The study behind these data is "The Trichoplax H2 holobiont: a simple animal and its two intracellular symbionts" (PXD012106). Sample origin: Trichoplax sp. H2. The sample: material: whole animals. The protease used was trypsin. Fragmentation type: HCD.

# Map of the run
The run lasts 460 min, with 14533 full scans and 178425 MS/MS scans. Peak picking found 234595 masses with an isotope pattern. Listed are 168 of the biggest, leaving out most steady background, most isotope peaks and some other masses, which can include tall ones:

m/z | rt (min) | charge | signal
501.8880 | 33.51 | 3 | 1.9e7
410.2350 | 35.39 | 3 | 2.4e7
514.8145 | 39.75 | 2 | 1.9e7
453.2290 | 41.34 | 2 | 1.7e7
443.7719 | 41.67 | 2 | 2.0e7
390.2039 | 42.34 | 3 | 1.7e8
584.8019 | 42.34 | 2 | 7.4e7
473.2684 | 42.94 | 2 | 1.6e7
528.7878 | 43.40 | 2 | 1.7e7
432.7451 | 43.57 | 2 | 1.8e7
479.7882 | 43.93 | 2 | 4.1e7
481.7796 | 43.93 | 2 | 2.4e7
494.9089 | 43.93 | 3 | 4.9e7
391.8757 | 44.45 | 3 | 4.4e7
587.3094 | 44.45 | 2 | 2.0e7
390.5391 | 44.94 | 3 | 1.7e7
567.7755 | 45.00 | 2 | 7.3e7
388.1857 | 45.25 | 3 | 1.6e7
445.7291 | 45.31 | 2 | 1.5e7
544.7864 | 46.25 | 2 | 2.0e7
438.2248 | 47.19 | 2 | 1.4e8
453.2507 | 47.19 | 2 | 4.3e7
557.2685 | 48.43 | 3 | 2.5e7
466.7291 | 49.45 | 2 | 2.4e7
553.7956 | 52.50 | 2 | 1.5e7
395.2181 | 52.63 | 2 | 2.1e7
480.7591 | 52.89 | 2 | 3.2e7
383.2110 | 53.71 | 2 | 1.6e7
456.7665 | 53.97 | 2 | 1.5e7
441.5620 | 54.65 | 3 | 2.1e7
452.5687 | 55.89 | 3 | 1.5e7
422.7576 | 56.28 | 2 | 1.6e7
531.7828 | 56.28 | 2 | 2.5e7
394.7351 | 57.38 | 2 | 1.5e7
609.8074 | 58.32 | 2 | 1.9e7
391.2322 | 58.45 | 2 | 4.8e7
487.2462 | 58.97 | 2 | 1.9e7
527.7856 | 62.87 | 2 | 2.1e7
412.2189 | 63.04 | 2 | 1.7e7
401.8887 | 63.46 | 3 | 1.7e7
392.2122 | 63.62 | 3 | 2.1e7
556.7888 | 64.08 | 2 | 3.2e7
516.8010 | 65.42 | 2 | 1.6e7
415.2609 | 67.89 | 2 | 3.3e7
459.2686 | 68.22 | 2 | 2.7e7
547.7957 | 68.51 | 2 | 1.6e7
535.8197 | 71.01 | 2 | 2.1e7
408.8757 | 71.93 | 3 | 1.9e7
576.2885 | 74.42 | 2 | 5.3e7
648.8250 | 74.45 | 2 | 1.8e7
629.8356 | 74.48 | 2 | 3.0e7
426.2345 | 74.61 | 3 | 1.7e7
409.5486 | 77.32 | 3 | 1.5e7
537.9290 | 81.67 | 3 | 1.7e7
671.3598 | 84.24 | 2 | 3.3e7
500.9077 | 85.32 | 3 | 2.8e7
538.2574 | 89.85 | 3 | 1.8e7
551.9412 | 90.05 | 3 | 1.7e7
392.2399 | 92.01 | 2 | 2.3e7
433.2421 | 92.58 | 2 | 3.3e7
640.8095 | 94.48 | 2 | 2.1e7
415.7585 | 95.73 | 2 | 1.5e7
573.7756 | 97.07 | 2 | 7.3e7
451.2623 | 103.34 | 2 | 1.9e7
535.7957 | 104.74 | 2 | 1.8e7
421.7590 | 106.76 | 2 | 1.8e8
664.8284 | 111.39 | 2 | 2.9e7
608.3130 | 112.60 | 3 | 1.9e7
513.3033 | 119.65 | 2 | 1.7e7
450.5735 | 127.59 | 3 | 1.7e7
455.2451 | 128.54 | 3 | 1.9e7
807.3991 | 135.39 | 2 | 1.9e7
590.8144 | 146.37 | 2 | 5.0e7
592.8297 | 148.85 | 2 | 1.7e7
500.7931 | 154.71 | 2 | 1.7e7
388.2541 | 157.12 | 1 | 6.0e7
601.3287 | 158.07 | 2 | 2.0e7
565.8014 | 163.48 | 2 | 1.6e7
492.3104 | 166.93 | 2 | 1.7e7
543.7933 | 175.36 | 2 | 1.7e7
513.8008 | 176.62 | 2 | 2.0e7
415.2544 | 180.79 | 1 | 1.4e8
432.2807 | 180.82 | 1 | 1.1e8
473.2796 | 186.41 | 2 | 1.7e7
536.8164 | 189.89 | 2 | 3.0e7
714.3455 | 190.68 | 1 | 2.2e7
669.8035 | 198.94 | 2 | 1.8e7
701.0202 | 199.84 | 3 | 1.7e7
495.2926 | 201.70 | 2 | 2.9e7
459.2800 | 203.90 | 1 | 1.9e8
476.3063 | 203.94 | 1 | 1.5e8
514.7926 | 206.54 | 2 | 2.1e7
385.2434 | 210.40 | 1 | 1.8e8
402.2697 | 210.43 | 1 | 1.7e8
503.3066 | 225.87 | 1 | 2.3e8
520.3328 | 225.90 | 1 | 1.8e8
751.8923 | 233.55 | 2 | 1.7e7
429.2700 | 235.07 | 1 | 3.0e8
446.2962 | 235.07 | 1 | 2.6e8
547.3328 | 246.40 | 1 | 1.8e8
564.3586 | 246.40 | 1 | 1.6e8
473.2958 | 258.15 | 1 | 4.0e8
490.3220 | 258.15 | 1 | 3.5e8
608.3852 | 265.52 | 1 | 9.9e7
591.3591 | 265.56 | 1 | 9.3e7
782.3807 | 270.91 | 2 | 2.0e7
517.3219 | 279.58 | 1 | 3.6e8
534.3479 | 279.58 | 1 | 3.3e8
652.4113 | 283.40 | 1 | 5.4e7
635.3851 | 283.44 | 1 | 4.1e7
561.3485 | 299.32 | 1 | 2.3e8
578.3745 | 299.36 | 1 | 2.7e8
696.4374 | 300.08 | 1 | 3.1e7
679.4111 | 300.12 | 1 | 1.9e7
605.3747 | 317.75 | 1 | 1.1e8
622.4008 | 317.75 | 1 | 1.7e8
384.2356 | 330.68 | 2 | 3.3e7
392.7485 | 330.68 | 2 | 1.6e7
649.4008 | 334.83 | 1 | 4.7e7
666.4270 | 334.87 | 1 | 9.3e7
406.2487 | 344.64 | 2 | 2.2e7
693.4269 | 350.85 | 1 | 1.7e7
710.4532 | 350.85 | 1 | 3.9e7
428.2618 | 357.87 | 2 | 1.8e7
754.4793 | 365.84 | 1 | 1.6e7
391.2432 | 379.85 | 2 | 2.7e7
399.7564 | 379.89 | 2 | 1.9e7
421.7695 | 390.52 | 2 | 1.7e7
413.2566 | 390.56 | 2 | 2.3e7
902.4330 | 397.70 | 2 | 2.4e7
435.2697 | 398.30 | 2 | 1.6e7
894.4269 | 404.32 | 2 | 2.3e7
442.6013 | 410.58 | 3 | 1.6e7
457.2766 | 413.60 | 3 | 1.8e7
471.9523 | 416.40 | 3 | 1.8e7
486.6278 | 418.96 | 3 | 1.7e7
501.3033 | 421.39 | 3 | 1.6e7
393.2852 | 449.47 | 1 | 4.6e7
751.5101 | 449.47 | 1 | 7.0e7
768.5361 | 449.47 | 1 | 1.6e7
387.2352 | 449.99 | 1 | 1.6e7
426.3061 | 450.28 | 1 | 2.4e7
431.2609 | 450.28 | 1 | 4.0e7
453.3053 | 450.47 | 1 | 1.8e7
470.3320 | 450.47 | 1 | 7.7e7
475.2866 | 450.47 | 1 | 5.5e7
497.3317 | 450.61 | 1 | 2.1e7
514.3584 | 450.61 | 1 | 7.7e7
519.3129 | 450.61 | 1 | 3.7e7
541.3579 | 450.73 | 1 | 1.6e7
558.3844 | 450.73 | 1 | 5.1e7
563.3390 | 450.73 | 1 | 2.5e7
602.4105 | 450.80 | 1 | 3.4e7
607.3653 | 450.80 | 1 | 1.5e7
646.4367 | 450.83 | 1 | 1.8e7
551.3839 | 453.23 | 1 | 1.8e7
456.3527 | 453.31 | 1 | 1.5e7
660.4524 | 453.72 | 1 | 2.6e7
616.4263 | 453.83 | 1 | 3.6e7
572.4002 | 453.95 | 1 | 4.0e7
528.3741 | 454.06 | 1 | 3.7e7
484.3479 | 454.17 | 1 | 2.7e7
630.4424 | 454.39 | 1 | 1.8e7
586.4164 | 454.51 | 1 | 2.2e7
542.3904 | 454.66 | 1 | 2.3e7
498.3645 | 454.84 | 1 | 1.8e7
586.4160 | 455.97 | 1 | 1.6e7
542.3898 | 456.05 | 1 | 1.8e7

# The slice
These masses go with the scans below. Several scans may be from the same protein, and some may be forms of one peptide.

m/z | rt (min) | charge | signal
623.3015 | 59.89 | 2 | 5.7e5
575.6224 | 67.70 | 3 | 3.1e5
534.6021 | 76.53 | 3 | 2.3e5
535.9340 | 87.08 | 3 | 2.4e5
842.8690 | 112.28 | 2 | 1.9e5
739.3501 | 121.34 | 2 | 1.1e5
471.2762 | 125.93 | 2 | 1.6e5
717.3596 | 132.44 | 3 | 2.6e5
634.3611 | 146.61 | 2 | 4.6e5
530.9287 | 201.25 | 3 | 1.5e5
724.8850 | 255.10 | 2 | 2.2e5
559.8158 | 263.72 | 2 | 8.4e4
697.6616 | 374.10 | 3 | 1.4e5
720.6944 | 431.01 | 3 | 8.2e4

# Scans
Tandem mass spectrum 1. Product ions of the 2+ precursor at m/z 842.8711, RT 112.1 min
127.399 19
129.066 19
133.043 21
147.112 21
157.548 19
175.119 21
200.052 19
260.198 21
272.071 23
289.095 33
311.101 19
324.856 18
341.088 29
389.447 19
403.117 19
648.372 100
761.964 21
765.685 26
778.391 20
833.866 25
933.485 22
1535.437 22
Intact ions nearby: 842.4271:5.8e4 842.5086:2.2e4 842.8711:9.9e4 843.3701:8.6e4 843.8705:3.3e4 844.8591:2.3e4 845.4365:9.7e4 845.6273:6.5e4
Peptide: QC[Carbamidomethyl]C[Carbamidomethyl]STDGVEPQYIK
Confidence: 90%
Alternatives: none
Protein: Splicing factor 3B subunit 1 (TRIADDRAFT_54034, B3RQX5, Trichoplax adhaerens)
Annotated peaks: 133.043 = imm(C(cam)); 147.112 = y_1; 260.198 = y_2; 272.071 = b_2-NH3; 289.095 = b_2; 648.372 = y_5; 833.866 = p-H2O++

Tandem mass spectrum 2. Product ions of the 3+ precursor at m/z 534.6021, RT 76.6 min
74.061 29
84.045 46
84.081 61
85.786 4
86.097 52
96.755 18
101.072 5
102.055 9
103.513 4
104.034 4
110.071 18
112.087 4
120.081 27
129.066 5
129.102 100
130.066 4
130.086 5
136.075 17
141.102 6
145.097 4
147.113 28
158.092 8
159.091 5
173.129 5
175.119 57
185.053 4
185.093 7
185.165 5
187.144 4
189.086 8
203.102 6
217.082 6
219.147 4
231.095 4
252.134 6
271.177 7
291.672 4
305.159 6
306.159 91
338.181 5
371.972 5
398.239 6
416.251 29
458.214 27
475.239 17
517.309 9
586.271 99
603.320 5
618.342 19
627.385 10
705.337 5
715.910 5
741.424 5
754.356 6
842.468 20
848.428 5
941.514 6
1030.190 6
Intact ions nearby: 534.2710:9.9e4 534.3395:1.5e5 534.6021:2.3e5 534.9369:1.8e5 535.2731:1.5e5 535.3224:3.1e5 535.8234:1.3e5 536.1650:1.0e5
Peptide: RWDQPATETTPTAK
Confidence: 90%
Alternatives: none
Protein: Splicing factor 3B subunit 1 (TRIADDRAFT_54034, B3RQX5, Trichoplax adhaerens)
Annotated peaks: 74.061 = y_1++; 84.045 = imm(E-H2O); 84.081 = imm(K-NH3); 101.072 = imm(Q); 102.055 = imm(E); 112.087 = imm(R-NH3); 129.102 = y_1-H2O; 130.086 = y_1-NH3; 147.113 = y_1; 159.091 = imm(W); 398.239 = y_4-H2O; 416.251 = y_4; 458.214 = b_3; 586.271 = b_4; 618.342 = y_6; 754.356 = b_6; 848.428 = y_8

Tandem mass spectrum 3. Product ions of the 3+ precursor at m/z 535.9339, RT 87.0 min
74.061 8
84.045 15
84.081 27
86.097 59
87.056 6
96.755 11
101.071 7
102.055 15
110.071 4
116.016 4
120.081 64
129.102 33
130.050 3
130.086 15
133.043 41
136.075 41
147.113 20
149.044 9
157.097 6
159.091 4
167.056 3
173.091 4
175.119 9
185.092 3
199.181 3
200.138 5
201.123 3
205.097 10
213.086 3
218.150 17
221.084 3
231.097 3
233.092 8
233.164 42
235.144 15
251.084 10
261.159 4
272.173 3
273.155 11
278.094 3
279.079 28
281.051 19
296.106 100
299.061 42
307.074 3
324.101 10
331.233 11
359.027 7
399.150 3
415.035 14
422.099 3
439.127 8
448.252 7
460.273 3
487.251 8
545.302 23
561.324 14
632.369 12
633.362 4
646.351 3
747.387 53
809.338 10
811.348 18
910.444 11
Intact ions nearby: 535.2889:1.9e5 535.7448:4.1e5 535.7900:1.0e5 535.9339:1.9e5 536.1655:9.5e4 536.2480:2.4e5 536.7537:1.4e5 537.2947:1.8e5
Peptide: KTSWEQAETPSVSR
Confidence: 90%
Alternatives: none
Protein: Splicing factor 3B subunit 1 (TRIADDRAFT_54034, B3RQX5, Trichoplax adhaerens)
Annotated peaks: 74.061 = imm(T); 84.045 = imm(E-H2O); 84.081 = imm(K-NH3); 101.071 = imm(Q); 102.055 = imm(E); 159.091 = imm(W); 175.119 = y_1; 273.155 = y_5++; 448.252 = y_4; 545.302 = y_5; 646.351 = y_6
Further peaks fit a co-eluting peptide: C[Carbamidomethyl]YDATELAK, charge 2, m/z 535.74; its peaks: 147.113 = y_1; 218.150 = y_2; 324.101 = b_2; 331.233 = y_3; 439.127 = b_3; 460.273 = y_4; 561.324 = y_5; 747.387 = y_7; 910.444 = y_8

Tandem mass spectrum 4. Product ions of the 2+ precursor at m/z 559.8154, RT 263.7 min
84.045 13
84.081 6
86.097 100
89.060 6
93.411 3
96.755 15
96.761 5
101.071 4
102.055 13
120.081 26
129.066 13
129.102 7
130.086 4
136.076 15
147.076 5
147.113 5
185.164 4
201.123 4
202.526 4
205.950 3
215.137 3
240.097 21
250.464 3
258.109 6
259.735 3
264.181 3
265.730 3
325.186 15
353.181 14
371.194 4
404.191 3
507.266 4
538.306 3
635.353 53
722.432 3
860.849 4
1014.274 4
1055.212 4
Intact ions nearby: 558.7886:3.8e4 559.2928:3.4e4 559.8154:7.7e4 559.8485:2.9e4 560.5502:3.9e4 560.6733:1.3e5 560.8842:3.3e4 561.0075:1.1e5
Peptide: EQILPPFFK
Confidence: 99%
Alternatives: none
Protein: Splicing factor 3B subunit 1 (TRIADDRAFT_54034, B3RQX5, Trichoplax adhaerens)
Annotated peaks: 84.045 = imm(E-H2O); 84.081 = imm(K-NH3); 86.097 = imm(L/I); 101.071 = imm(Q); 102.055 = a_1; 120.081 = imm(F); 129.102 = y_1-H2O; 130.086 = y_1-NH3; 147.113 = y_1; 240.097 = b_2-H2O; 258.109 = b_2; 353.181 = b_3-H2O; 371.194 = b_3; 538.306 = y_4; 635.353 = y_5

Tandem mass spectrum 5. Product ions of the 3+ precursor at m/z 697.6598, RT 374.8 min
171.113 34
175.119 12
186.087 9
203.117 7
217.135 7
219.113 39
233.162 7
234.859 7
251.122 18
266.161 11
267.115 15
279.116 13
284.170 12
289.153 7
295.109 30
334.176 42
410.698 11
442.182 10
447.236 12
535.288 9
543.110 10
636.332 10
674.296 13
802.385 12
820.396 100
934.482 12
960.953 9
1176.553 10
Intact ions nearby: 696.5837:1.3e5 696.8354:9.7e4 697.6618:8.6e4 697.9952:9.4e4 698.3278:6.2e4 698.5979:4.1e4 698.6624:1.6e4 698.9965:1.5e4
Peptide: AVYMFMTANEIPFEYHK
Confidence: 90%
Alternatives: none
Protein: Glutathione transferase (TRIADDRAFT_64171, B3S556, Trichoplax adhaerens)
Annotated peaks: 171.113 = b_2; 186.087 = int. AN; 251.122 = int. MF-CO; 266.161 = y_2-H2O; 267.115 = int. YM-CO; 279.116 = int. MF; 284.170 = y_2; 295.109 = int. YM; 334.176 = b_3; 410.698 = y_6++; 442.182 = int. YMF; 447.236 = y_3; 674.296 = int. PFEYH; 802.385 = y_6-H2O; 820.396 = y_6; 960.953 = y_15++; 1176.553 = y_9

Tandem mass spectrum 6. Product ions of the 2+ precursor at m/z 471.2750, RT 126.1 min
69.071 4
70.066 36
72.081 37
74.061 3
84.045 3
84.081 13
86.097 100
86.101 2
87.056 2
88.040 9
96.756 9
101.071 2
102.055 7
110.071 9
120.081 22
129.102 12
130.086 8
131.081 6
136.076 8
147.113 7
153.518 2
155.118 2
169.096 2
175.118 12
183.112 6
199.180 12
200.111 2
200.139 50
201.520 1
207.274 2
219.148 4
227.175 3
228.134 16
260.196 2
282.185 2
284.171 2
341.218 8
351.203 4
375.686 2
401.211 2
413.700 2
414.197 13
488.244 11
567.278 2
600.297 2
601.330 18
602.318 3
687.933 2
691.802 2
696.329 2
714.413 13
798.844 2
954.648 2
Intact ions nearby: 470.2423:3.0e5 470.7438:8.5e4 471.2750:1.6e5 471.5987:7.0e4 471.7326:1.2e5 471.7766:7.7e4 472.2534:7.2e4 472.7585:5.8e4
Peptide: NLIISPER
Confidence: 98%
Alternatives: none
Protein: Splicing factor 3B subunit 1 (TRIADDRAFT_54034, B3RQX5, Trichoplax adhaerens)
Annotated peaks: 70.066 = imm(P); 84.045 = imm(E-H2O); 86.097 = imm(L/I); 87.056 = a_1; 102.055 = imm(E); 175.118 = y_1; 199.180 = int. LI-CO; 200.139 = a_2; 227.175 = int. LI; 228.134 = b_2; 341.218 = b_3; 401.211 = y_3; 488.244 = y_4; 601.330 = y_5; 714.413 = y_6

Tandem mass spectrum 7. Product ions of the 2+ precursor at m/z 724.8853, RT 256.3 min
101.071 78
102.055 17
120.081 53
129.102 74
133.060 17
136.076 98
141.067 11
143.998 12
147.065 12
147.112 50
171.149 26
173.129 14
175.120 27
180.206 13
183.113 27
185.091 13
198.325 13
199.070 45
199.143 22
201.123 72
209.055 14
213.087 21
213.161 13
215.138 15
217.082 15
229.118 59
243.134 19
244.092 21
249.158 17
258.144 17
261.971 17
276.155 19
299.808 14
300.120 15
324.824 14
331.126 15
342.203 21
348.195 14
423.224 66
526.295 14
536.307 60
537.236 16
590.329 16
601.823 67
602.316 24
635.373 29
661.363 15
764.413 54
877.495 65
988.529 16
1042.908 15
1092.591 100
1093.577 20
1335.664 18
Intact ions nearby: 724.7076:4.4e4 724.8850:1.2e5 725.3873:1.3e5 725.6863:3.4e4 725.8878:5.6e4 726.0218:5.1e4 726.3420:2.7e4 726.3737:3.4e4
Peptide: no peptide assigned

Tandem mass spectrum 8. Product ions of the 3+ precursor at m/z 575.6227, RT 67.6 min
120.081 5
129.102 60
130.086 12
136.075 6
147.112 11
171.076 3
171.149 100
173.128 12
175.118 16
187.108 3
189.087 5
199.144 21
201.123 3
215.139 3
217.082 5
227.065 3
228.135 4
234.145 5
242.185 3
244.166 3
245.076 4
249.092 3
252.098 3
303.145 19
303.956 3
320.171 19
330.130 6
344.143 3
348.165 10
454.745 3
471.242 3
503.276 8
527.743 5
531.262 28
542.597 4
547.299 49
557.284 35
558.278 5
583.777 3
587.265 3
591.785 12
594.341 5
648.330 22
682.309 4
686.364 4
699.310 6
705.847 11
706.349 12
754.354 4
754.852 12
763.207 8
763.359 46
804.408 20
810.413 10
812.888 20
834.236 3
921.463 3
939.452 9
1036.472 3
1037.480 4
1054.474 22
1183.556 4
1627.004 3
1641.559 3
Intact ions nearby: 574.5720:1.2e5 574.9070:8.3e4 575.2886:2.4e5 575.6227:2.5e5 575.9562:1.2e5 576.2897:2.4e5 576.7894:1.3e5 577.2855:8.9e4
Peptide: VVDDLKDESEQYRK as its M+1 isotope
Confidence: 99%
Alternatives: none
Protein: Splicing factor 3B subunit 1 (TRIADDRAFT_54034, B3RQX5, Trichoplax adhaerens)
Annotated peaks: 129.102 = y_1-H2O; 130.086 = y_1-NH3; 136.075 = imm(Y); 147.112 = y_1; 171.149 = a_2; 189.087 = int. ES-CO; 199.144 = b_2; 217.082 = int. ES; 227.065 = int. DE-H2O; 242.185 = int. LK; 245.076 = int. DE; 320.171 = int. YR; 330.130 = int. VDD; 344.143 = int. DDL; 527.743 = y_8++; 591.785 = y_9++; 594.341 = y_4; 648.330 = y_10++; 705.847 = y_11++; 706.349 = y_5-NH3; 754.354 = y_12-H2O++; 754.852 = y_12-NH3++; 763.359 = y_12++; 810.413 = y_6; 812.888 = y_13++; 939.452 = y_7; 1036.472 = y_8-H2O; 1037.480 = y_8-H2O M+1; 1054.474 = y_8

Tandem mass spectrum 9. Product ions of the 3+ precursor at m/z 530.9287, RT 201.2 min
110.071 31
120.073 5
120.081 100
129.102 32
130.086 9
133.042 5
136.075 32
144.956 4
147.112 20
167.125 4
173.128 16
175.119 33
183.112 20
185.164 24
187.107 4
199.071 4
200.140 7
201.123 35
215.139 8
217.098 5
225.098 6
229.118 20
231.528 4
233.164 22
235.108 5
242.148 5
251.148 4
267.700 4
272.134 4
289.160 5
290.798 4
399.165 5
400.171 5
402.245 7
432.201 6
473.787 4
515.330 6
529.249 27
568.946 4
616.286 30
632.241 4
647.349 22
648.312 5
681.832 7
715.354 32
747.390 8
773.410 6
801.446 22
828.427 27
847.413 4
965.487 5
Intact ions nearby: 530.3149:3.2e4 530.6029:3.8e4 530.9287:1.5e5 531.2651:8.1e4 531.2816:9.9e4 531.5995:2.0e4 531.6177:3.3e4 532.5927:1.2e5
Peptide: IDFYSHLVSPPC[Carbamidomethyl]R
Confidence: 99%
Alternatives: none
Protein: Glutathione transferase (TRIADDRAFT_64171, B3S556, Trichoplax adhaerens)
Annotated peaks: 110.071 = imm(H); 120.081 = imm(F); 133.042 = imm(C(cam)); 136.075 = imm(Y); 175.119 = y_1; 187.107 = int. VS; 201.123 = a_2; 225.098 = int. SH; 229.118 = b_2; 251.148 = int. HL; 432.201 = y_3; 529.249 = y_4; 616.286 = y_5; 681.832 = y_11++; 715.354 = y_6; 965.487 = y_8

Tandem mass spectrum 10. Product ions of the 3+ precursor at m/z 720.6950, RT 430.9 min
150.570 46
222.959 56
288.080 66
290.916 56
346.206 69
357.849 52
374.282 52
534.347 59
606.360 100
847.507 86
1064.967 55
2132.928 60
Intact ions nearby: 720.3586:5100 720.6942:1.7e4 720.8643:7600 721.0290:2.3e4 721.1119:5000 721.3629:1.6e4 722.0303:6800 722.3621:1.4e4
Peptide: DGDFFLSESIAMIQFLAQK
Confidence: 60%
Alternatives: none
Protein: Glutathione transferase (TRIADDRAFT_64171, B3S556, Trichoplax adhaerens), if the peptide is right
Annotated peaks: 288.080 = b_3; 346.206 = y_3; 606.360 = y_5; 847.507 = y_7

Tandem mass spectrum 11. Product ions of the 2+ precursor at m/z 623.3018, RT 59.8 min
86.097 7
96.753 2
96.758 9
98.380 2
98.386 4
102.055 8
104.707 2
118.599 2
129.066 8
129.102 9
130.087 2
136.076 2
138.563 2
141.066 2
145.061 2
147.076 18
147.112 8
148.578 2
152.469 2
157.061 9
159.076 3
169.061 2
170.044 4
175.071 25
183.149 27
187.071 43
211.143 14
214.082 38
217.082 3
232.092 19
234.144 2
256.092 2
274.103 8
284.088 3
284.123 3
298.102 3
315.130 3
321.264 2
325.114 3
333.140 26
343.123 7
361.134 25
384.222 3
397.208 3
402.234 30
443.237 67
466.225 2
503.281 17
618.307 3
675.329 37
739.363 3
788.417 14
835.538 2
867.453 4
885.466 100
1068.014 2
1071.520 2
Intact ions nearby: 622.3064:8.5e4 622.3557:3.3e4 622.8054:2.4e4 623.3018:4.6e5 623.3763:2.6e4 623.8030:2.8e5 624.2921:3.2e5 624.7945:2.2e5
Peptide: SSGEPIGDTPSAK
Confidence: 99%
Alternatives: none
Protein: Splicing factor 3B subunit 1 (TRIADDRAFT_54034, B3RQX5, Trichoplax adhaerens)
Annotated peaks: 86.097 = imm(L/I); 102.055 = imm(E); 129.102 = y_1-H2O; 130.087 = y_1-NH3; 141.066 = int. SA-H2O; 145.061 = int. SG; 147.076 = a_2; 147.112 = y_1; 157.061 = b_2-H2O; 159.076 = int. SA; 169.061 = int. GE-H2O; 175.071 = b_2; 183.149 = int. PI-CO; 187.071 = int. GE; 211.143 = int. PI; 214.082 = b_3-H2O; 217.082 = int. DT; 232.092 = b_3; 256.092 = int. SGE-H2O; 274.103 = int. SGE; 284.123 = int. GEP; 333.140 = a_4; 343.123 = b_4-H2O; 361.134 = b_4; 384.222 = y_4-H2O; 397.208 = int. GEPI; 402.234 = y_4; 443.237 = y_9++; 503.281 = y_5; 618.307 = y_6; 675.329 = y_7; 788.417 = y_8; 867.453 = y_9-H2O; 885.466 = y_9; 1071.520 = y_11

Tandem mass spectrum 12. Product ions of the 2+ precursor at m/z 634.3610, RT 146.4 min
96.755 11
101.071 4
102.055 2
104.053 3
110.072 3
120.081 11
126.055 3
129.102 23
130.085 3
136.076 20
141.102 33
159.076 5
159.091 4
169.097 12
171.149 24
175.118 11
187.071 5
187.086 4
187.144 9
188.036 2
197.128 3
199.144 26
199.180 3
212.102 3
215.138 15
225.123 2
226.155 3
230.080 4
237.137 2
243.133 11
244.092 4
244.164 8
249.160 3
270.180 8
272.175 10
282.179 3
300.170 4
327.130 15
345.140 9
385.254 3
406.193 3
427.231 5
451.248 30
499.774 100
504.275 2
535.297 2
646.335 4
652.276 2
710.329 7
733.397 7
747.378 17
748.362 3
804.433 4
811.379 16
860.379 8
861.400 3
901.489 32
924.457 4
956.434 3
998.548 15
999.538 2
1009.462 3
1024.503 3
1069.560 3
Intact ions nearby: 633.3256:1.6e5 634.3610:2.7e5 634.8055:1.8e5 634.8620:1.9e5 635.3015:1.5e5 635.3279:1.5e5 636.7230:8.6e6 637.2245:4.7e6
Peptide: VVAPPAGYQPIR
Confidence: 99%
Alternatives: none
Protein: Splicing factor 3B subunit 1 (TRIADDRAFT_54034, B3RQX5, Trichoplax adhaerens)
Annotated peaks: 101.071 = imm(Q); 136.076 = imm(Y); 141.102 = int. AP-CO; 169.097 = int. AP; 171.149 = a_2; 175.118 = y_1; 199.144 = b_2; 270.180 = b_3; 385.254 = y_3; 451.248 = y_8++; 499.774 = y_9++; 535.297 = y_10++; 733.397 = y_6; 804.433 = y_7; 901.489 = y_8; 998.548 = y_9
Further peaks fit a co-eluting peptide: DAGTITGM[Oxidation]TVMR, charge 2, m/z 634.80; its peaks: 187.071 = b_2; 244.092 = b_3; 345.140 = b_4; 710.329 = y_6; 811.379 = y_7; 924.457 = y_8

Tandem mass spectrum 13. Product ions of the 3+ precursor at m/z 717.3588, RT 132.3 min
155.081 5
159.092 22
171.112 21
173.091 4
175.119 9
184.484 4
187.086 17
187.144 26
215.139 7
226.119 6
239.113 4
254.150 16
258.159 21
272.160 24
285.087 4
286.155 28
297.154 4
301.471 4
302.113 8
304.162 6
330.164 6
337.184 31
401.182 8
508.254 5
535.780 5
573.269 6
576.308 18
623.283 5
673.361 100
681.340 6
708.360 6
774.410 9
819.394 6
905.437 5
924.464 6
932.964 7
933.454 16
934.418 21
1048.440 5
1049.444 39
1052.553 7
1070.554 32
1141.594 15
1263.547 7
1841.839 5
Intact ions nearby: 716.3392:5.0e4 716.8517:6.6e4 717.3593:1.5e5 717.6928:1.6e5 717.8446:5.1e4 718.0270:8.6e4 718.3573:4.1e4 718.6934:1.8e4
Peptide: VWDATPTHTAPGAATPGSVSAR
Confidence: 90%
Alternatives: none
Protein: Splicing factor 3B subunit 1 (TRIADDRAFT_54034, B3RQX5, Trichoplax adhaerens)
Annotated peaks: 155.081 = int. PG; 159.092 = imm(W); 173.091 = int. AT; 175.119 = y_1; 226.119 = int. APG; 239.113 = int. TH; 258.159 = a_2; 286.155 = b_2; 297.154 = int. APGA; 302.113 = int. WD; 337.184 = y_7++; 401.182 = b_3; 508.254 = int. PTHTA; 535.780 = y_12++; 573.269 = b_5; 576.308 = y_6; 673.361 = y_7; 681.340 = y_15-H2O++; 774.410 = y_8; 932.964 = y_20++; 1052.553 = y_12-H2O; 1070.554 = y_12; 1141.594 = y_13

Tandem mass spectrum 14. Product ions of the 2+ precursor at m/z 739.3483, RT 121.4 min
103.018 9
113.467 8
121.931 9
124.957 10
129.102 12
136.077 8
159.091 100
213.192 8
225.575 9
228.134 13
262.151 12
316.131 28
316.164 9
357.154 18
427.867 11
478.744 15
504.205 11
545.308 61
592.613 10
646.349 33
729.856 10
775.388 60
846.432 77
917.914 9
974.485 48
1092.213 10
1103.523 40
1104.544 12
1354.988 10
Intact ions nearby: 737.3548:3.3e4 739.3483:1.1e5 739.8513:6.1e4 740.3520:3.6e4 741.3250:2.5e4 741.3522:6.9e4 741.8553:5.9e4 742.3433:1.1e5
Peptide: TSWEQAETPSVSR
Confidence: 99%
Alternatives: none
Protein: Splicing factor 3B subunit 1 (TRIADDRAFT_54034, B3RQX5, Trichoplax adhaerens)
Annotated peaks: 159.091 = imm(W); 262.151 = y_2; 357.154 = b_3-H2O; 478.744 = y_9-H2O++; 504.205 = b_4; 545.308 = y_5; 646.349 = y_6; 775.388 = y_7; 846.432 = y_8; 974.485 = y_9; 1103.523 = y_10

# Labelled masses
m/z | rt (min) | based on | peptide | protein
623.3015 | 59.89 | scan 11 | SSGEPIGDTPSAK | Splicing factor 3B subunit 1 (B3RQX5)
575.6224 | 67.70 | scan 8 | VVDDLKDESEQYRK as its M+1 isotope | Splicing factor 3B subunit 1 (B3RQX5)
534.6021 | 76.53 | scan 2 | RWDQPATETTPTAK | Splicing factor 3B subunit 1 (B3RQX5)
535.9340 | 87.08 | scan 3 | KTSWEQAETPSVSR | Splicing factor 3B subunit 1 (B3RQX5)
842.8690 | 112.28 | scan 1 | QC[Carbamidomethyl]C[Carbamidomethyl]STDGVEPQYIK | Splicing factor 3B subunit 1 (B3RQX5)
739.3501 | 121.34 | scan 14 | TSWEQAETPSVSR | Splicing factor 3B subunit 1 (B3RQX5)
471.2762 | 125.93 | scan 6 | NLIISPER | Splicing factor 3B subunit 1 (B3RQX5)
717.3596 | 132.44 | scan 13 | VWDATPTHTAPGAATPGSVSAR | Splicing factor 3B subunit 1 (B3RQX5)
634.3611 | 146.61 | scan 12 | VVAPPAGYQPIR | Splicing factor 3B subunit 1 (B3RQX5)
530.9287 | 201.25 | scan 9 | IDFYSHLVSPPC[Carbamidomethyl]R | Glutathione transferase (B3S556)
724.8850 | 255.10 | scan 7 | not assigned | -
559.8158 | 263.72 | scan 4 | EQILPPFFK | Splicing factor 3B subunit 1 (B3RQX5)
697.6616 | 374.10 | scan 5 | AVYMFMTANEIPFEYHK | Glutathione transferase (B3S556)
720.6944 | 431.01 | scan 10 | DGDFFLSESIAMIQFLAQK (uncertain) | Glutathione transferase (B3S556), if the peptide is right

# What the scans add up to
- Scans 1, 2, 3, 4, 6, 8, 11, 12, 13 and 14: 10 peptides of Splicing factor 3B subunit 1 (TRIADDRAFT_54034, B3RQX5, Trichoplax adhaerens). These scans cover residues 119-126, 188-215, 233-254, 289-301, 383-394, 712-734 and 771-784 of its 1222 residues.
- Scans 5 and 9: 2 peptides of Glutathione transferase (TRIADDRAFT_64171, B3S556, Trichoplax adhaerens). These scans cover residues 4-33 of its 227 residues. Scan 10 may belong here too.